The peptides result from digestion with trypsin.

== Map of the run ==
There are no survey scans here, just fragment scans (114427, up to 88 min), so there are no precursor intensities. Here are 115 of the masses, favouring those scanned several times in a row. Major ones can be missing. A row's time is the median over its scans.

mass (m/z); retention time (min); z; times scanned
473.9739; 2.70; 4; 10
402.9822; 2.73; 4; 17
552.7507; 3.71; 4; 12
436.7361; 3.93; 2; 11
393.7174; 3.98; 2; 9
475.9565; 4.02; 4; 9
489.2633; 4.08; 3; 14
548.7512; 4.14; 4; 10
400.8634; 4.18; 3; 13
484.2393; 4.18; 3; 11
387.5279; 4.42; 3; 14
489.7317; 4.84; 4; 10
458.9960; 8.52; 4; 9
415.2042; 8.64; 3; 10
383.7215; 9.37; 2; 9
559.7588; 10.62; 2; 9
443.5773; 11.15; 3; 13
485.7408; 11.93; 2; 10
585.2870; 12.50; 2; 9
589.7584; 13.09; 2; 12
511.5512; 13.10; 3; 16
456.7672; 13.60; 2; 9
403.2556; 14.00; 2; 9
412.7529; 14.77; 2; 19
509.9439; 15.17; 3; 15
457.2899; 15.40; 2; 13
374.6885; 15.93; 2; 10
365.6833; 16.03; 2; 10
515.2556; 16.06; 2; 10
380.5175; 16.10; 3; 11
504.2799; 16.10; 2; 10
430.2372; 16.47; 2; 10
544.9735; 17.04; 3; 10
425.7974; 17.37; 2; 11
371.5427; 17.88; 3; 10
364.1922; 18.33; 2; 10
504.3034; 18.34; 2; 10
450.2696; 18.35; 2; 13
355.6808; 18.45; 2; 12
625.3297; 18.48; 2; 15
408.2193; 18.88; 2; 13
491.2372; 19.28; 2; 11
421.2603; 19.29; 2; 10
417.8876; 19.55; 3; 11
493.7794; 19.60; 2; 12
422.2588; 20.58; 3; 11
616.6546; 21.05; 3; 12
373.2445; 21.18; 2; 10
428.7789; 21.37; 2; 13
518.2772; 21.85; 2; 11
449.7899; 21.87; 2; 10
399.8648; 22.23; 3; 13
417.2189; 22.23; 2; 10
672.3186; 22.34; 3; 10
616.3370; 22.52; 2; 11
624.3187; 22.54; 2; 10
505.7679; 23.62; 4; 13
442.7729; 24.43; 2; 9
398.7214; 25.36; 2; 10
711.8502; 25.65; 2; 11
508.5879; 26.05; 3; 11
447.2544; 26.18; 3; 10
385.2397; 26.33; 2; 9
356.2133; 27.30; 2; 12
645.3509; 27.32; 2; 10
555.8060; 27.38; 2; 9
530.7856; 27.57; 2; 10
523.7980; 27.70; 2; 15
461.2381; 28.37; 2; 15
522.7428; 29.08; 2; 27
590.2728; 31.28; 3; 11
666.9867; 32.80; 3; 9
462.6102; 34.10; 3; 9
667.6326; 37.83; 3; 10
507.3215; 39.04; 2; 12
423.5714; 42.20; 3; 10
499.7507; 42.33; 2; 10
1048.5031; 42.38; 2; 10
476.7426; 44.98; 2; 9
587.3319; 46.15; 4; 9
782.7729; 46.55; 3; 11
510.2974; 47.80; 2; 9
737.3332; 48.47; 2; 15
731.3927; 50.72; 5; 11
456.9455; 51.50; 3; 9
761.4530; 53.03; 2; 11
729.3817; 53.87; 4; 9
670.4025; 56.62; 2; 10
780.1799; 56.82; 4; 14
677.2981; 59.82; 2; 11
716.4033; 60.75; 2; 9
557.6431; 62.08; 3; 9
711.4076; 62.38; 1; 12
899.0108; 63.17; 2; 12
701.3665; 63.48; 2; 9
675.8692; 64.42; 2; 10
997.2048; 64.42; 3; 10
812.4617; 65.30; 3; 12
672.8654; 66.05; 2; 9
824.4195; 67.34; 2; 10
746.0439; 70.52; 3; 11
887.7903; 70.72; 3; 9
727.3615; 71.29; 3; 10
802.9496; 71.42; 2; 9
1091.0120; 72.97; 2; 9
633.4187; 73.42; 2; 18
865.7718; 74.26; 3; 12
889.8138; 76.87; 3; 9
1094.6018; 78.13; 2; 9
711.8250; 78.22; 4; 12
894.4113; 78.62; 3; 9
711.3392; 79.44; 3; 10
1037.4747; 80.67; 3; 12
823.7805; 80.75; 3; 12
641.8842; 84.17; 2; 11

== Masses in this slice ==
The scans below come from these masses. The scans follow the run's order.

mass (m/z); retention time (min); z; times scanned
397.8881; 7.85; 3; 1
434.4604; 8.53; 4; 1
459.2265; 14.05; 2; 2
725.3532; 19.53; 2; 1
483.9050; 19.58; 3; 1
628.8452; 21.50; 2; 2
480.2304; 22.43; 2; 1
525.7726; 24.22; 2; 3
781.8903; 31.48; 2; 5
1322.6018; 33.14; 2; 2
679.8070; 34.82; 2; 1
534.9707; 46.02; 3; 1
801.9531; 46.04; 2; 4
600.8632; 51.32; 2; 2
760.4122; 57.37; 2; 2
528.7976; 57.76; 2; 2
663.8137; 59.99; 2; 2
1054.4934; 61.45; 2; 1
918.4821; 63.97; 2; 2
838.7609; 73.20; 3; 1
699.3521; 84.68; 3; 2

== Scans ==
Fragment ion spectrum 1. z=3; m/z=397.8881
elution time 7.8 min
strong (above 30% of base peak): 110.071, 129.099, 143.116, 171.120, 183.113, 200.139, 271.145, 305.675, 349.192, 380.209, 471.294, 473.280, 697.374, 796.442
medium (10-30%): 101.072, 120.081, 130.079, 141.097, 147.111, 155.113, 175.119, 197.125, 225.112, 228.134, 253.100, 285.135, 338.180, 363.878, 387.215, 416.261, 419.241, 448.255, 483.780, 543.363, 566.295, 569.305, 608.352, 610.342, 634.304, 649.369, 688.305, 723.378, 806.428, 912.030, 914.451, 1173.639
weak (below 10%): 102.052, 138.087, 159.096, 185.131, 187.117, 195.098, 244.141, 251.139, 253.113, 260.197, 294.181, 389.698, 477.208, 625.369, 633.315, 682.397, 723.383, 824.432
Likeliest peptide: QVQIDHPNLK
Est. probability: 99%
Peaks accounted for: a1 (101.072) | imm. H (110.071) | y1 (147.111) | a2 (200.139) | b2 (228.134) | y2 (260.197) | b3-18 (338.180) | y4 (471.294) | b5-18 (566.295) | y5 (608.352) | y6 (723.378) | b8-18 (914.451)

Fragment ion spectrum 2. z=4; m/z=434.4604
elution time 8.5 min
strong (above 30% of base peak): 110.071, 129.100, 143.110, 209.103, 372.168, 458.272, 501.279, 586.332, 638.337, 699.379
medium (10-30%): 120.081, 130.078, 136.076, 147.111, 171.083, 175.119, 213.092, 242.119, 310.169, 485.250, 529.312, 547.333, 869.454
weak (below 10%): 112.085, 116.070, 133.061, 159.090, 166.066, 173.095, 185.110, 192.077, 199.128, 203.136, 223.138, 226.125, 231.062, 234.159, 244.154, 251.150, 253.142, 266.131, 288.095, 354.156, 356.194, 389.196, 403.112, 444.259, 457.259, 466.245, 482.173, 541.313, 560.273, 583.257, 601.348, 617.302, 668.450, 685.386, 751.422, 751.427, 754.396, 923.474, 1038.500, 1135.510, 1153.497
Likeliest peptide: AHYIPDDGDIHGAPTR
Est. probability: 99%
Peaks accounted for: imm. H (110.071) | imm. Y (136.076) | y1 (175.119) | b2 (209.103) | DD internal (231.062) | IH internal (251.150) | b3-18 (354.156) | y3-17 (356.194) | b3 (372.168) | DDGD internal (403.112) | y4 (444.259) | a4 (457.259) | b4 (485.250) | y5 (501.279) | y6 (638.337) | y7 (751.422) | y9 (923.474) | y10 (1038.500) | y11-18 (1135.510)

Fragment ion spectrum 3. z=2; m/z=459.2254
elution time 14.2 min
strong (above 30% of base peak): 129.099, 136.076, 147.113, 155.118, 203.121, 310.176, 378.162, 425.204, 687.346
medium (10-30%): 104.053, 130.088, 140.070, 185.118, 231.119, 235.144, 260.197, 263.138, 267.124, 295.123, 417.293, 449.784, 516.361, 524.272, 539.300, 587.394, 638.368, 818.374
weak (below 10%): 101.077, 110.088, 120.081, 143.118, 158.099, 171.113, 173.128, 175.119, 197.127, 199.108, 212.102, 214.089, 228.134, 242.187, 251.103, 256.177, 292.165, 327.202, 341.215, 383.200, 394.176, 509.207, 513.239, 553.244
Likeliest peptide: VMYVDYK
Est. probability: 99%
Peaks accounted for: imm. M (104.053) | y1-17 (130.088) | imm. Y (136.076) | y1 (147.113) | a2 (203.121) | b2 (231.119) | YV-28 internal (235.144) | YV internal (263.138) | y2-18 (292.165) | y2 (310.176) | b3 (394.176) | y3 (425.204) | MYVD internal (509.207) | y4 (524.272) | y5 (687.346) | y6 (818.374)

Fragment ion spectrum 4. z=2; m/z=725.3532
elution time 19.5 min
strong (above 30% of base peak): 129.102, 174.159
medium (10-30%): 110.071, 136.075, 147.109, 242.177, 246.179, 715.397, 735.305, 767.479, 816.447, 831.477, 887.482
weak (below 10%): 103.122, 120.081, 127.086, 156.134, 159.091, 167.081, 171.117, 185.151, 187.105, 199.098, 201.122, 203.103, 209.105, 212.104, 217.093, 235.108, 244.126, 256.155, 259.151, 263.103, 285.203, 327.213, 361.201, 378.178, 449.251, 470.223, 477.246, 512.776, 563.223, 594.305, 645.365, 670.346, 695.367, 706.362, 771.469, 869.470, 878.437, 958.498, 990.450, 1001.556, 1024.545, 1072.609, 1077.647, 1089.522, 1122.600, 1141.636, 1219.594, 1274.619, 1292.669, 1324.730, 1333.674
Likeliest peptide: DFYHATPASVDVK
Est. probability: 99%
Peaks accounted for: imm. H (110.071) | imm. F (120.081) | y1-18 (129.102) | imm. Y (136.075) | a2 (235.108) | y2 (246.179) | b2 (263.103) | PASVD internal (470.223) | y10^2 (512.776) | b4 (563.223) | y11^2 (594.305) | y7 (715.397) | b6 (735.305) | y8 (816.447) | y9-18 (869.470) | y9 (887.482) | b9 (990.450) | y10 (1024.545)

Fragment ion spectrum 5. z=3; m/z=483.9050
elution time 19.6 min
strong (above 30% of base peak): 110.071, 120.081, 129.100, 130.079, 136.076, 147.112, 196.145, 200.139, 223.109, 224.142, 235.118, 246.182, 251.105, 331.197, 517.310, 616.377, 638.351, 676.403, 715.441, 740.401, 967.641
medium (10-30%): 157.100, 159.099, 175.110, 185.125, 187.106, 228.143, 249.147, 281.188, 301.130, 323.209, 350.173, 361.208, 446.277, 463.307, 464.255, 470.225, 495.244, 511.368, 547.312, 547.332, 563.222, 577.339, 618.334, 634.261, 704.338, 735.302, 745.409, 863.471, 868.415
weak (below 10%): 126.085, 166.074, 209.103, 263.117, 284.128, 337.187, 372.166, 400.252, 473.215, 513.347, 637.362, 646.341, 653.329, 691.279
Same neutral mass as scan 4, in a different charge state and at about the same time. The peaks in common include that scan's b4, b6 and y2.
Likeliest peptide: DFYHATPASVDVK
Est. probability: 99%
Peaks accounted for: imm. H (110.071) | imm. F (120.081) | imm. Y (136.076) | y1 (147.112) | y2 (246.182) | y3 (361.208) | YHA internal (372.166) | PASVD internal (470.225) | YHAT internal (473.215) | y5 (547.312) | b4 (563.222) | y6 (618.334) | b5 (634.261) | b6 (735.302)

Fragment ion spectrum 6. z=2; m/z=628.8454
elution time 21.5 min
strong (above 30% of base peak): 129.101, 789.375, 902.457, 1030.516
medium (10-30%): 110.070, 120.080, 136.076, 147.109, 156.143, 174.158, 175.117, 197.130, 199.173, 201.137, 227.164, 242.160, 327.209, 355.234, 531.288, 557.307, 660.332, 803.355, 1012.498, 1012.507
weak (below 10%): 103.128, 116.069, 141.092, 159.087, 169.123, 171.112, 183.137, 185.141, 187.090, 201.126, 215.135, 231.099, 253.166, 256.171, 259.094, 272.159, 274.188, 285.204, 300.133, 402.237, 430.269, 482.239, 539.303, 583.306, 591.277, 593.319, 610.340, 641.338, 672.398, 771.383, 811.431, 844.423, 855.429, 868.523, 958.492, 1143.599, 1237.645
Likeliest peptide: ILQIEEEQVR
Est. probability: 99%
Peaks accounted for: y1 (175.117) | y2 (274.188) | b3 (355.234) | y4 (531.288) | y5 (660.332) | y6 (789.375) | y7 (902.457) | y8-18 (1012.507) | y8 (1030.516) | y9 (1143.599)

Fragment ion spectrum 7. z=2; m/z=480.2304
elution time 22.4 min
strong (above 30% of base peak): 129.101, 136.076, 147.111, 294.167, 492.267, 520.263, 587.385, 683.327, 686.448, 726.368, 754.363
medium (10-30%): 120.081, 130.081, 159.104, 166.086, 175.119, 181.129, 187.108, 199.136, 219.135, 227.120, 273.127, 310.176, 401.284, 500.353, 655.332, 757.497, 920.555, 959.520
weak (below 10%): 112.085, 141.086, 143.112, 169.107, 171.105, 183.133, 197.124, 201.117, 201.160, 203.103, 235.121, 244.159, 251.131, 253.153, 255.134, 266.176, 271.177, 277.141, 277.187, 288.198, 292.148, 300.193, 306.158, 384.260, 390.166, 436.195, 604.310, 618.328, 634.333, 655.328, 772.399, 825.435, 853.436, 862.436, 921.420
Likeliest peptide: [Delta:H(2)C(2)]-VM[Oxidation]YVDYK
Est. probability: 35%
Peaks accounted for: y1-18 (129.101) | imm. Y (136.076) | y1 (147.111) | b2 (273.127) | y2 (310.176) | b3 (436.195)

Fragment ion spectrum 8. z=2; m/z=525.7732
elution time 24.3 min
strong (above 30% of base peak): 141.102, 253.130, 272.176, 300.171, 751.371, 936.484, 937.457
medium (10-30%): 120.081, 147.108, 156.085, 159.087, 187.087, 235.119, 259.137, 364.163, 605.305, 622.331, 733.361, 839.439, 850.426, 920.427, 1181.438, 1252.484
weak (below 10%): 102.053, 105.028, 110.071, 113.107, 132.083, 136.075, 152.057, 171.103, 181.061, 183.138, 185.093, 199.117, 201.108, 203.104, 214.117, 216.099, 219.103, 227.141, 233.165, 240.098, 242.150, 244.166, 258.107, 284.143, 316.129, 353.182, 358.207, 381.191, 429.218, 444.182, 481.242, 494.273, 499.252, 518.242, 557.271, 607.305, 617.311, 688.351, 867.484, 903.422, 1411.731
Likeliest peptide: IWEQLQPH
Est. probability: 99%
Peaks accounted for: imm. H (110.071) | y2-18 (235.119) | EQ-18 internal (240.098) | QL internal (242.150) | y2 (253.130) | EQ internal (258.107) | a2 (272.176) | b2 (300.171) | WE internal (316.129) | y3-17 (364.163) | y3 (381.191) | b3 (429.218) | y4 (494.273) | EQLQ internal (499.252) | b4 (557.271) | y5-17 (605.305) | y5 (622.331) | y6-18 (733.361) | y6 (751.371) | y7-17 (920.427) | y7 (937.457)

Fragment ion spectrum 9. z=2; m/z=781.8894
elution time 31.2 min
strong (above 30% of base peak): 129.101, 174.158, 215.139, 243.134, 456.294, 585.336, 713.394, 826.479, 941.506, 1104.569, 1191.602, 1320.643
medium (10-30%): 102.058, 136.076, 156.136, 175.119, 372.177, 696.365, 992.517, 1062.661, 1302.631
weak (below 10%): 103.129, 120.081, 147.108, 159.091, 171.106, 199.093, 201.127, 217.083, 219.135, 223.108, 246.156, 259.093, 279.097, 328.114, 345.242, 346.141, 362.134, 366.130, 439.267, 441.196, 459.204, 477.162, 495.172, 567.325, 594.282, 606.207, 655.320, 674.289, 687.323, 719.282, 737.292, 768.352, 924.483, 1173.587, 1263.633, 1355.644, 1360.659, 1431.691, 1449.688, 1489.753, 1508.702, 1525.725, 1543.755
Likeliest peptide: LEESYDLQEPLAR
Est. probability: 99%
Peaks accounted for: imm. Y (136.076) | y1 (175.119) | a2 (215.139) | ES internal (217.083) | b2 (243.134) | y2 (246.156) | EE internal (259.093) | YD internal (279.097) | SYD internal (366.130) | b3 (372.177) | y4-17 (439.267) | b4-18 (441.196) | y4 (456.294) | b4 (459.204) | ESYD internal (495.172) | y5-18 (567.325) | y5 (585.336) | y6-17 (696.365) | y6 (713.394) | b6-18 (719.282) | y7 (826.479) | y8-17 (924.483) | y8 (941.506) | y9 (1104.569) | y10-18 (1173.587) | y10 (1191.602) | y11-18 (1302.631) | y11 (1320.643) | y12 (1449.688)

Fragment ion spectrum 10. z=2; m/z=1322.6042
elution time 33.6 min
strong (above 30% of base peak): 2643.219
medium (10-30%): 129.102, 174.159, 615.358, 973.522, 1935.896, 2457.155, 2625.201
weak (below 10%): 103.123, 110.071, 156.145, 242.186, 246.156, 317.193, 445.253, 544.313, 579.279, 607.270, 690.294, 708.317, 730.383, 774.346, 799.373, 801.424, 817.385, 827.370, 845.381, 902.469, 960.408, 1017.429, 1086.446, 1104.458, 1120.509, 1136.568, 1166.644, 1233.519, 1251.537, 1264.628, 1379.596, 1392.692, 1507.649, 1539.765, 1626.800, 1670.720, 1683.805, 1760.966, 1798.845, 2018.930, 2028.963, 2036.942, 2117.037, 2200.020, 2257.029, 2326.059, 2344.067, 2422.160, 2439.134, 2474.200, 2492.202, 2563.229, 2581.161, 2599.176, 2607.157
Likeliest peptide: ADLSGYTHDGSFQQYATADAVQAAR picked at isotope +1
Est. probability: 99%
Peaks accounted for: imm. H (110.071) | y2 (246.156) | y3 (317.193) | y4 (445.253) | y5 (544.313) | a6 (579.279) | b6 (607.270) | y6 (615.358) | b13^2 (690.294) | b7 (708.317) | y7 (730.383) | y8 (801.424) | a8 (817.385) | b8-18 (827.370) | b8 (845.381) | y9 (902.469) | b9 (960.408) | y10 (973.522) | b10 (1017.429) | b11-18 (1086.446) | b11 (1104.458) | y21-17^2 (1120.509) | y11 (1136.568) | b12-18 (1233.519) | b12 (1251.537) | y12 (1264.628) | b13 (1379.596) | y13 (1392.692) | b14 (1507.649) | y14 (1539.765) | y15 (1626.800) | b15 (1670.720) | y16 (1683.805) | y17 (1798.845) | y18 (1935.896) | y19-18 (2018.930) | y19 (2036.942) | y20 (2200.020) | y21 (2257.029) | y22-18 (2326.059) | y22 (2344.067) | y23-18 (2439.134) | y23 (2457.155) | p (2643.219)

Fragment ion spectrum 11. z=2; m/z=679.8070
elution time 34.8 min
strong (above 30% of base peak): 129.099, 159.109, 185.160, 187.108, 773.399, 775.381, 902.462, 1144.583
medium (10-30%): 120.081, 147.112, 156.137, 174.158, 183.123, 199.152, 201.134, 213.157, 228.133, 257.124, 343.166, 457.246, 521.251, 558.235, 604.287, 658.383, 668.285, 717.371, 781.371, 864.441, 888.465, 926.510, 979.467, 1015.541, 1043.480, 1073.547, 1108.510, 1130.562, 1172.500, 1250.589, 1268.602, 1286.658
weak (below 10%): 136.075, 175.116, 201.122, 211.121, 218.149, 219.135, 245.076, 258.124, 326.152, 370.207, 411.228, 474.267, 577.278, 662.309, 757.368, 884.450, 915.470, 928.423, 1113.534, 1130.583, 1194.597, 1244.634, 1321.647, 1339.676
Likeliest peptide: SVEDFLM[Oxidation]AM[Oxidation]QR
Est. probability: 90%
Peaks accounted for: imm. F (120.081) | y1 (175.116) | b2 (187.108) | y4 (521.251) | y5-64 (604.287) | y5 (668.285) | y6-64 (717.371) | y6 (781.371) | y7-64 (864.441) | y7 (928.423) | y8-64 (979.467) | y8 (1043.480) | y9-64 (1108.510) | y9 (1172.500)
Likely co-fragmented peptide: LNDLEDALQQAK [z=2] - y1 (147.112) | y2 (218.149) | b2 (228.133) | y4 (474.267) | y8 (902.462) | y9 (1015.541) | y10 (1130.562)

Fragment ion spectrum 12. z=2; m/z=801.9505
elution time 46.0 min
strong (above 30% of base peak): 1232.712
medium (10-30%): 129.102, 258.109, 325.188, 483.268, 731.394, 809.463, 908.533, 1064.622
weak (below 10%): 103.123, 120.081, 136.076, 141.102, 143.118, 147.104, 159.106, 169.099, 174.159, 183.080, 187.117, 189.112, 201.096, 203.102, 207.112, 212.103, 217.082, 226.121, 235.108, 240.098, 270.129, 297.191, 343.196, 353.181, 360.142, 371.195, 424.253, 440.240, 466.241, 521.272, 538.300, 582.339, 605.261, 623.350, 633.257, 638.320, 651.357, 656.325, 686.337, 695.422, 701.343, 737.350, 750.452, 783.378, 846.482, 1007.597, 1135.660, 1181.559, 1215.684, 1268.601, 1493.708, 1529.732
Likeliest peptide: EAGIPAGVVNIVPGPGR
Est. probability: 99%
Peaks accounted for: PA-28 internal (141.102) | PA internal (169.099) | GPG internal (212.103) | PAG internal (226.121) | b3-18 (240.098) | b3 (258.109) | PAGV internal (325.188) | a4 (343.196) | b4-18 (353.181) | b4 (371.195) | NIVP internal (424.253) | y5-17 (466.241) | y5 (483.268) | b6-18 (521.272) | PAGVVN internal (538.300) | y6 (582.339) | y7 (695.422) | y8 (809.463) | y9 (908.533) | y10 (1007.597) | y11 (1064.622) | y12 (1135.660) | y13-17 (1215.684) | y13 (1232.712)

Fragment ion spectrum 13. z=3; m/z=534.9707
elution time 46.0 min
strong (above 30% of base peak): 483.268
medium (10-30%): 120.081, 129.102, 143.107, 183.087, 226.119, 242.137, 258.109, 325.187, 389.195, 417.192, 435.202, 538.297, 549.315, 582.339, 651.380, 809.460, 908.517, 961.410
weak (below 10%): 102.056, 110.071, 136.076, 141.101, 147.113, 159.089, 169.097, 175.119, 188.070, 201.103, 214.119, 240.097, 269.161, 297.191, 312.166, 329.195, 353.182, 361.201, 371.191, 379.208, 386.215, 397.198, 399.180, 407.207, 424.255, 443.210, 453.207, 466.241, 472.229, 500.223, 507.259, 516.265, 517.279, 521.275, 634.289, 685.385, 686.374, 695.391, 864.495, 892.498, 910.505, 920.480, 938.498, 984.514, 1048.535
The same neutral mass as scan 12, in a different charge state and at about the same time. Shared peaks include scan 12's b3, b4, y5, y6, y8 and y9.
Likeliest peptide: EAGIPAGVVNIVPGPGR
Est. probability: 99%
Peaks accounted for: a1 (102.056) | y1 (175.119) | PAG internal (226.119) | b3-18 (240.097) | y5^2 (242.137) | b3 (258.109) | y3-17 (312.166) | PAGV internal (325.187) | y3 (329.195) | b4-18 (353.182) | b4 (371.191) | y4 (386.215) | NIVP internal (424.255) | y5-17 (466.241) | y5 (483.268) | b6-18 (521.275) | PAGVVN internal (538.297) | y6 (582.339) | y8 (809.460) | y9 (908.517)

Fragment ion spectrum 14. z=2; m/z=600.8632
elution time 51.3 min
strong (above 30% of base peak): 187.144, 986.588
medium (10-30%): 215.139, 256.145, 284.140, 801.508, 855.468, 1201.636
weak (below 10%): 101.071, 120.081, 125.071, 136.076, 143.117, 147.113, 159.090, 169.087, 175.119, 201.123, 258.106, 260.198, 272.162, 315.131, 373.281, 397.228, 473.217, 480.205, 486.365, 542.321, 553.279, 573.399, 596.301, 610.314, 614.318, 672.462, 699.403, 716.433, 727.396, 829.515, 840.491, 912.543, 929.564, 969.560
Likeliest peptide: TIGQEVSILLK
Est. probability: 99%
Peaks accounted for: imm. Q (101.071) | y1 (147.113) | a2 (187.144) | SI internal (201.123) | b2 (215.139) | y2 (260.198) | b3 (272.162) | GQE internal (315.131) | y3 (373.281) | y4 (486.365) | y5 (573.399) | b6-18 (610.314) | y6 (672.462) | y7 (801.508) | y8-17 (912.543) | y8 (929.564) | y9-17 (969.560) | y9 (986.588)

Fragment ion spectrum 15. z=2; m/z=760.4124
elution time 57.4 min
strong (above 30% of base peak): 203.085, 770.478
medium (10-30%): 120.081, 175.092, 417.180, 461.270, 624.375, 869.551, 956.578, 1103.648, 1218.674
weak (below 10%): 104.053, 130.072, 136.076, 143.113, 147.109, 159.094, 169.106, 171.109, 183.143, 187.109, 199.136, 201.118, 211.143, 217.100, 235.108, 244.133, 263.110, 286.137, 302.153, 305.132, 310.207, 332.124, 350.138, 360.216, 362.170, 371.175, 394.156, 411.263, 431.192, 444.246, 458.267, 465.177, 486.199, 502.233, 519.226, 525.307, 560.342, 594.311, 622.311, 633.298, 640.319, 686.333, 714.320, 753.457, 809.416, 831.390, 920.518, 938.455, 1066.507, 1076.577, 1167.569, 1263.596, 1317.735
Likeliest peptide: MAVDFSVPLVTNVK
Est. probability: 98%
Peaks accounted for: imm. M (104.053) | imm. F (120.081) | a2 (175.092) | SV internal (187.109) | b2 (203.085) | PL internal (211.143) | FS internal (235.108) | b3 (302.153) | DFS-18 internal (332.124) | DFS internal (350.138) | VDF internal (362.170) | PLVT internal (411.263) | b4 (417.180) | y4-17 (444.246) | y4 (461.270) | PLVTN internal (525.307) | y5 (560.342) | PLVTNV internal (624.375) | y7-17 (753.457) | y7 (770.478) | y8 (869.551) | y9 (956.578) | y10 (1103.648) | y11 (1218.674) | y12 (1317.735)

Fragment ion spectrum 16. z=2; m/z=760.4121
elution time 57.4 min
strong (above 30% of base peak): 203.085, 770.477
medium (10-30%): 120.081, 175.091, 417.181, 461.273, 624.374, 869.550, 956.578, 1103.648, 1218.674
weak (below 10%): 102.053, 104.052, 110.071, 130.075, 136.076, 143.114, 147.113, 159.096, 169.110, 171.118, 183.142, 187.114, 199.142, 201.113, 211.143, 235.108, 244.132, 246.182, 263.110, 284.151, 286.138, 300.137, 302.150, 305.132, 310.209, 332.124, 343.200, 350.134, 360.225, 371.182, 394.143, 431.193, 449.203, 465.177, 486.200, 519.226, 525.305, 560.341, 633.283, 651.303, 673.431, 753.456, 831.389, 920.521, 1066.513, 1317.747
The same precursor as scan 15 and at about the same time. Shared peaks include scan 15's y4, y5, y7, y8, y9, y10, y11 and y12.
Likeliest peptide: MAVDFSVPLVTNVK
Est. probability: 99%
Peaks accounted for: imm. M (104.052) | imm. F (120.081) | y1 (147.113) | a2 (175.091) | b2 (203.085) | PL internal (211.143) | FS internal (235.108) | y2 (246.182) | AVD internal (286.138) | b3 (302.150) | DFS-18 internal (332.124) | y3-17 (343.200) | DFS internal (350.134) | y3 (360.225) | b4 (417.181) | VDFS internal (449.203) | y4 (461.273) | PLVTN internal (525.305) | y5 (560.341) | PLVTNV internal (624.374) | y6 (673.431) | y7-17 (753.456) | y7 (770.477) | y8 (869.550) | y9 (956.578) | y10 (1103.648) | y11 (1218.674) | y12 (1317.747)

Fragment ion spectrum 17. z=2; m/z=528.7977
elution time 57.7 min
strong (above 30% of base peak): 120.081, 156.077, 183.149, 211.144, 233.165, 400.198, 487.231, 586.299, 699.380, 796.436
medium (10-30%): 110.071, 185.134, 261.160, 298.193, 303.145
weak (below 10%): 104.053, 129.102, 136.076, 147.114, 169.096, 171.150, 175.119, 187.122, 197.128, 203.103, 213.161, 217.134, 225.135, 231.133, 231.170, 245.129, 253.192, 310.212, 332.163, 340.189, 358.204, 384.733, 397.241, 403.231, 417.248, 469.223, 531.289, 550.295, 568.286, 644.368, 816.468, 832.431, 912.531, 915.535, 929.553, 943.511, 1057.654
Likeliest peptide: FLPIVSPFH
Est. probability: 99%
Peaks accounted for: imm. H (110.071) | imm. F (120.081) | y1 (156.077) | LP-28 internal (183.149) | LP internal (211.144) | IV internal (213.161) | PF-28 internal (217.134) | a2 (233.165) | PF internal (245.129) | b2 (261.160) | y2 (303.145) | PIV internal (310.212) | SPF internal (332.163) | y3 (400.198) | y4-18 (469.223) | y4 (487.231) | y5-18 (568.286) | y5 (586.299) | y6 (699.380) | y7 (796.436)

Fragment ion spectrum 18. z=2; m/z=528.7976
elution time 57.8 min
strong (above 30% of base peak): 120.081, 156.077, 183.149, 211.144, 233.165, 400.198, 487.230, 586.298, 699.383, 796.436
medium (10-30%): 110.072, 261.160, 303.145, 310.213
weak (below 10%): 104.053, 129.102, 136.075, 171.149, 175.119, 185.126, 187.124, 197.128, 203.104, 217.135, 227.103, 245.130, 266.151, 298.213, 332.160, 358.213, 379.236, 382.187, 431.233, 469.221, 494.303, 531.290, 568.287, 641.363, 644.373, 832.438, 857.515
Same precursor as scan 17 and at about the same time. Recurring here: that scan's b2, y1, y2, y3, y4, y5, y6 and y7.
Likeliest peptide: FLPIVSPFH
Est. probability: 99%
Peaks accounted for: imm. H (110.072) | imm. F (120.081) | y1 (156.077) | LP-28 internal (183.149) | LP internal (211.144) | PF-28 internal (217.135) | a2 (233.165) | PF internal (245.130) | b2 (261.160) | y2 (303.145) | PIV internal (310.213) | SPF internal (332.160) | b3 (358.213) | y3-18 (382.187) | y3 (400.198) | y4-18 (469.221) | y4 (487.230) | y5-18 (568.287) | y5 (586.298) | PIVSPF internal (641.363) | y6 (699.383) | y7 (796.436)

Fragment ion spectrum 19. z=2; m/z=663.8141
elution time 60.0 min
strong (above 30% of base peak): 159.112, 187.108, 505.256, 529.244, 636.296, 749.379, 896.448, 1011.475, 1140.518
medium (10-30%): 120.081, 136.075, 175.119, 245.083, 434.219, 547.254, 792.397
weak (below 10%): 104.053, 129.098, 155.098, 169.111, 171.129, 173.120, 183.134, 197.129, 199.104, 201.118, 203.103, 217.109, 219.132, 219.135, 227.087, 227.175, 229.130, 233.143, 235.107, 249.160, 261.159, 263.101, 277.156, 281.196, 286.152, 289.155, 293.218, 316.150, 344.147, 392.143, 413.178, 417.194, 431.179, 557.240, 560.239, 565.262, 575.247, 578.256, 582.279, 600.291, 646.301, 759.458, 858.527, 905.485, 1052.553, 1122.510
Compared with scan 11, this peptide measures about 31.99 Da lighter. Recurring here: scan 11's b2 and y1. Moved by the same mass: scan 11's y5 to 636.296, y6 to 749.379, y7 to 896.448, y8 to 1011.475, y9 to 1140.518.
Likeliest peptide: SVEDFLMAMQR
Est. probability: 99%
Peaks accounted for: imm. M (104.053) | imm. F (120.081) | a2 (159.112) | y1 (175.119) | b2 (187.108) | DF-28 internal (235.107) | FL internal (261.159) | DF internal (263.101) | y2-17 (286.152) | b3 (316.150) | VED internal (344.147) | EDF internal (392.143) | y3-17 (417.194) | b4 (431.179) | y3 (434.219) | y4 (505.256) | b5-18 (560.239) | y5 (636.296) | y6 (749.379) | y7 (896.448) | y8 (1011.475) | y9-18 (1122.510) | y9 (1140.518)

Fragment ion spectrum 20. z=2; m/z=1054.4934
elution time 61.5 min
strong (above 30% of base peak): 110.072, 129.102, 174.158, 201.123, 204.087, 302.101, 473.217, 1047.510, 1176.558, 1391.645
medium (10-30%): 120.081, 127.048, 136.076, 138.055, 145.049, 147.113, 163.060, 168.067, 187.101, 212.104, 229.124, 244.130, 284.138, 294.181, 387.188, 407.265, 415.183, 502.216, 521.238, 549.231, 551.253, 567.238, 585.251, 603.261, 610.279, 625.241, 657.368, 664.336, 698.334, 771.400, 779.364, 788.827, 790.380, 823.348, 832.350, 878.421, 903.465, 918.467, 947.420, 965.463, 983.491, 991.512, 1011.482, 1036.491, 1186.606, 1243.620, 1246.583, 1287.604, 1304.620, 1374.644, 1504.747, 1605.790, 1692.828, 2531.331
Likeliest peptide: ADDISTLSQEEFNSYLFK picked at isotope +1
Est. probability: 99%
Peaks accounted for: imm. F (120.081) | y1-18 (129.102) | imm. Y (136.076) | y1 (147.113) | IS internal (201.123) | y2 (294.181) | b3 (302.101) | a4 (387.188) | y3 (407.265) | b4 (415.183) | b5 (502.216) | b6-18 (585.251) | b6 (603.261) | y5 (657.368) | b7-18 (698.334) | y6 (771.400) | y15^2 (903.465) | y7 (918.467) | y8 (1047.510) | y9 (1176.558) | y10-17 (1287.604) | y10 (1304.620) | y11-17 (1374.644) | y11 (1391.645) | y12 (1504.747) | y13 (1605.790) | y14 (1692.828)

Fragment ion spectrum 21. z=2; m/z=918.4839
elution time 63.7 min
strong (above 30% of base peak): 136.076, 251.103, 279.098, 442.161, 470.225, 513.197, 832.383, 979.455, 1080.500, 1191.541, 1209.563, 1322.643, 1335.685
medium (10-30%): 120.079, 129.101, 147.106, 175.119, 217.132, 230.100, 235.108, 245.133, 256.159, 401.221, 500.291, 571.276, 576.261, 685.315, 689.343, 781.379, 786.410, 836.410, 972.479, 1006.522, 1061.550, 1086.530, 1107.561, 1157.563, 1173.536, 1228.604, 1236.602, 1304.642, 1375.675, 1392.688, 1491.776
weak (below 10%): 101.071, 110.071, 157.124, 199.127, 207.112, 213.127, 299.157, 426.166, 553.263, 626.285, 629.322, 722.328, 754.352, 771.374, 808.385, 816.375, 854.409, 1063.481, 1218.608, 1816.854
Likeliest peptide: MLVGVVETGLFIDNAEK picked at isotope +1
Est. probability: 99%
Peaks accounted for: imm. F (120.079) | y1-18 (129.101) | b2 (245.133) | b4 (401.221) | b5 (500.291) | y5 (576.261) | y6 (689.343) | y7 (836.410) | y9 (1006.522) | y10 (1107.561) | y11-18 (1218.608) | y11 (1236.602) | y12 (1335.685) | y14 (1491.776)

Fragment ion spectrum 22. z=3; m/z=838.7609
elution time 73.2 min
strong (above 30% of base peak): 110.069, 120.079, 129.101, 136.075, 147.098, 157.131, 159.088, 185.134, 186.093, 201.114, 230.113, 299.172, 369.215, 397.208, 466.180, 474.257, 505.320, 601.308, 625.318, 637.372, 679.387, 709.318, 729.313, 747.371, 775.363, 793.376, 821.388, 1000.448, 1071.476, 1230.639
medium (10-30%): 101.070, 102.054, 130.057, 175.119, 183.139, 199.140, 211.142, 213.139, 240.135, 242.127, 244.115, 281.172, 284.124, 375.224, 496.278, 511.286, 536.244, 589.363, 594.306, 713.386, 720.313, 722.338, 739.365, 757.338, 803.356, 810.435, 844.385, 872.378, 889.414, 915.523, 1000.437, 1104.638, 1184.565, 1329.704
Likeliest peptide: VEHVEDYQAIVDAEWQIILDK picked at isotope +1
Est. probability: 90%
Peaks accounted for: imm. Q (101.070) | imm. E (102.054) | imm. H (110.069) | imm. Y (136.075) | y3 (375.224) | b9^2 (536.244) | b6 (709.318) | y12-17^2 (713.386) | a7 (844.385) | b7 (872.378) | y7 (915.523) | b8 (1000.437) | b9 (1071.476) | b10 (1184.565) | y10 (1230.639) | y11 (1329.704)

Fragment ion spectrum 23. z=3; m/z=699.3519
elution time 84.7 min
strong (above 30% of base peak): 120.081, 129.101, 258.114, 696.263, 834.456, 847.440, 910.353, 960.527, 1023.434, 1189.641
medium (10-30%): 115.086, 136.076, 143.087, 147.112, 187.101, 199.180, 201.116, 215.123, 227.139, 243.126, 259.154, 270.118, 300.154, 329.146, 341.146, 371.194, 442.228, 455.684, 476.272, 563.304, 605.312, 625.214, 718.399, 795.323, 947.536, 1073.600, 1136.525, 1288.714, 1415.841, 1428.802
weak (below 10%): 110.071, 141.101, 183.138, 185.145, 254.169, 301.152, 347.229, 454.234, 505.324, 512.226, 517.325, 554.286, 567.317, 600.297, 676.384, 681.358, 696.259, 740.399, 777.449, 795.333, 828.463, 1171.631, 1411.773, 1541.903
Likeliest peptide: HN[Deamidated]GEADAVDLLLEIESIEK
Est. probability: 95%
Peaks accounted for: imm. H (110.071) | y1-18 (129.101) | y1 (147.112) | b9^2 (455.684) | y4 (476.272) | b10^2 (512.226) | y5 (605.312) | b6 (625.214) | b7 (696.259) | y6 (718.399) | b8 (795.323) | y7 (847.440) | b9 (910.353) | y8 (960.527) | b10 (1023.434) | y9 (1073.600) | b11 (1136.525)

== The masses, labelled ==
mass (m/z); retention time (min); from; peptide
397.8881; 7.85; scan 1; QVQIDHPNLK
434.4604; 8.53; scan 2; AHYIPDDGDIHGAPTR
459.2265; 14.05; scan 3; VMYVDYK
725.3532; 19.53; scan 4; DFYHATPASVDVK
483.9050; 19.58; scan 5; DFYHATPASVDVK
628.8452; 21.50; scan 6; ILQIEEEQVR
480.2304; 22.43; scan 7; [Delta:H(2)C(2)]-VM[Oxidation]YVDYK (only a guess)
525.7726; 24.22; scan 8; IWEQLQPH
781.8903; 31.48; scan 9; LEESYDLQEPLAR
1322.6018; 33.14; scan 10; ADLSGYTHDGSFQQYATADAVQAAR picked at isotope +1
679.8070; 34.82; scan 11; SVEDFLM[Oxidation]AM[Oxidation]QR
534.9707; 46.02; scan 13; EAGIPAGVVNIVPGPGR
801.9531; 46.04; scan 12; EAGIPAGVVNIVPGPGR
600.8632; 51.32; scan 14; TIGQEVSILLK
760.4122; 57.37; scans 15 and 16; MAVDFSVPLVTNVK
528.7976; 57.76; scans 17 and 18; FLPIVSPFH
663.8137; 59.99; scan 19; SVEDFLMAMQR
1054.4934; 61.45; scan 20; ADDISTLSQEEFNSYLFK picked at isotope +1
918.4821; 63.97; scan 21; MLVGVVETGLFIDNAEK picked at isotope +1
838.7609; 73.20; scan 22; VEHVEDYQAIVDAEWQIILDK picked at isotope +1
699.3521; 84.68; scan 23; HN[Deamidated]GEADAVDLLLEIESIEK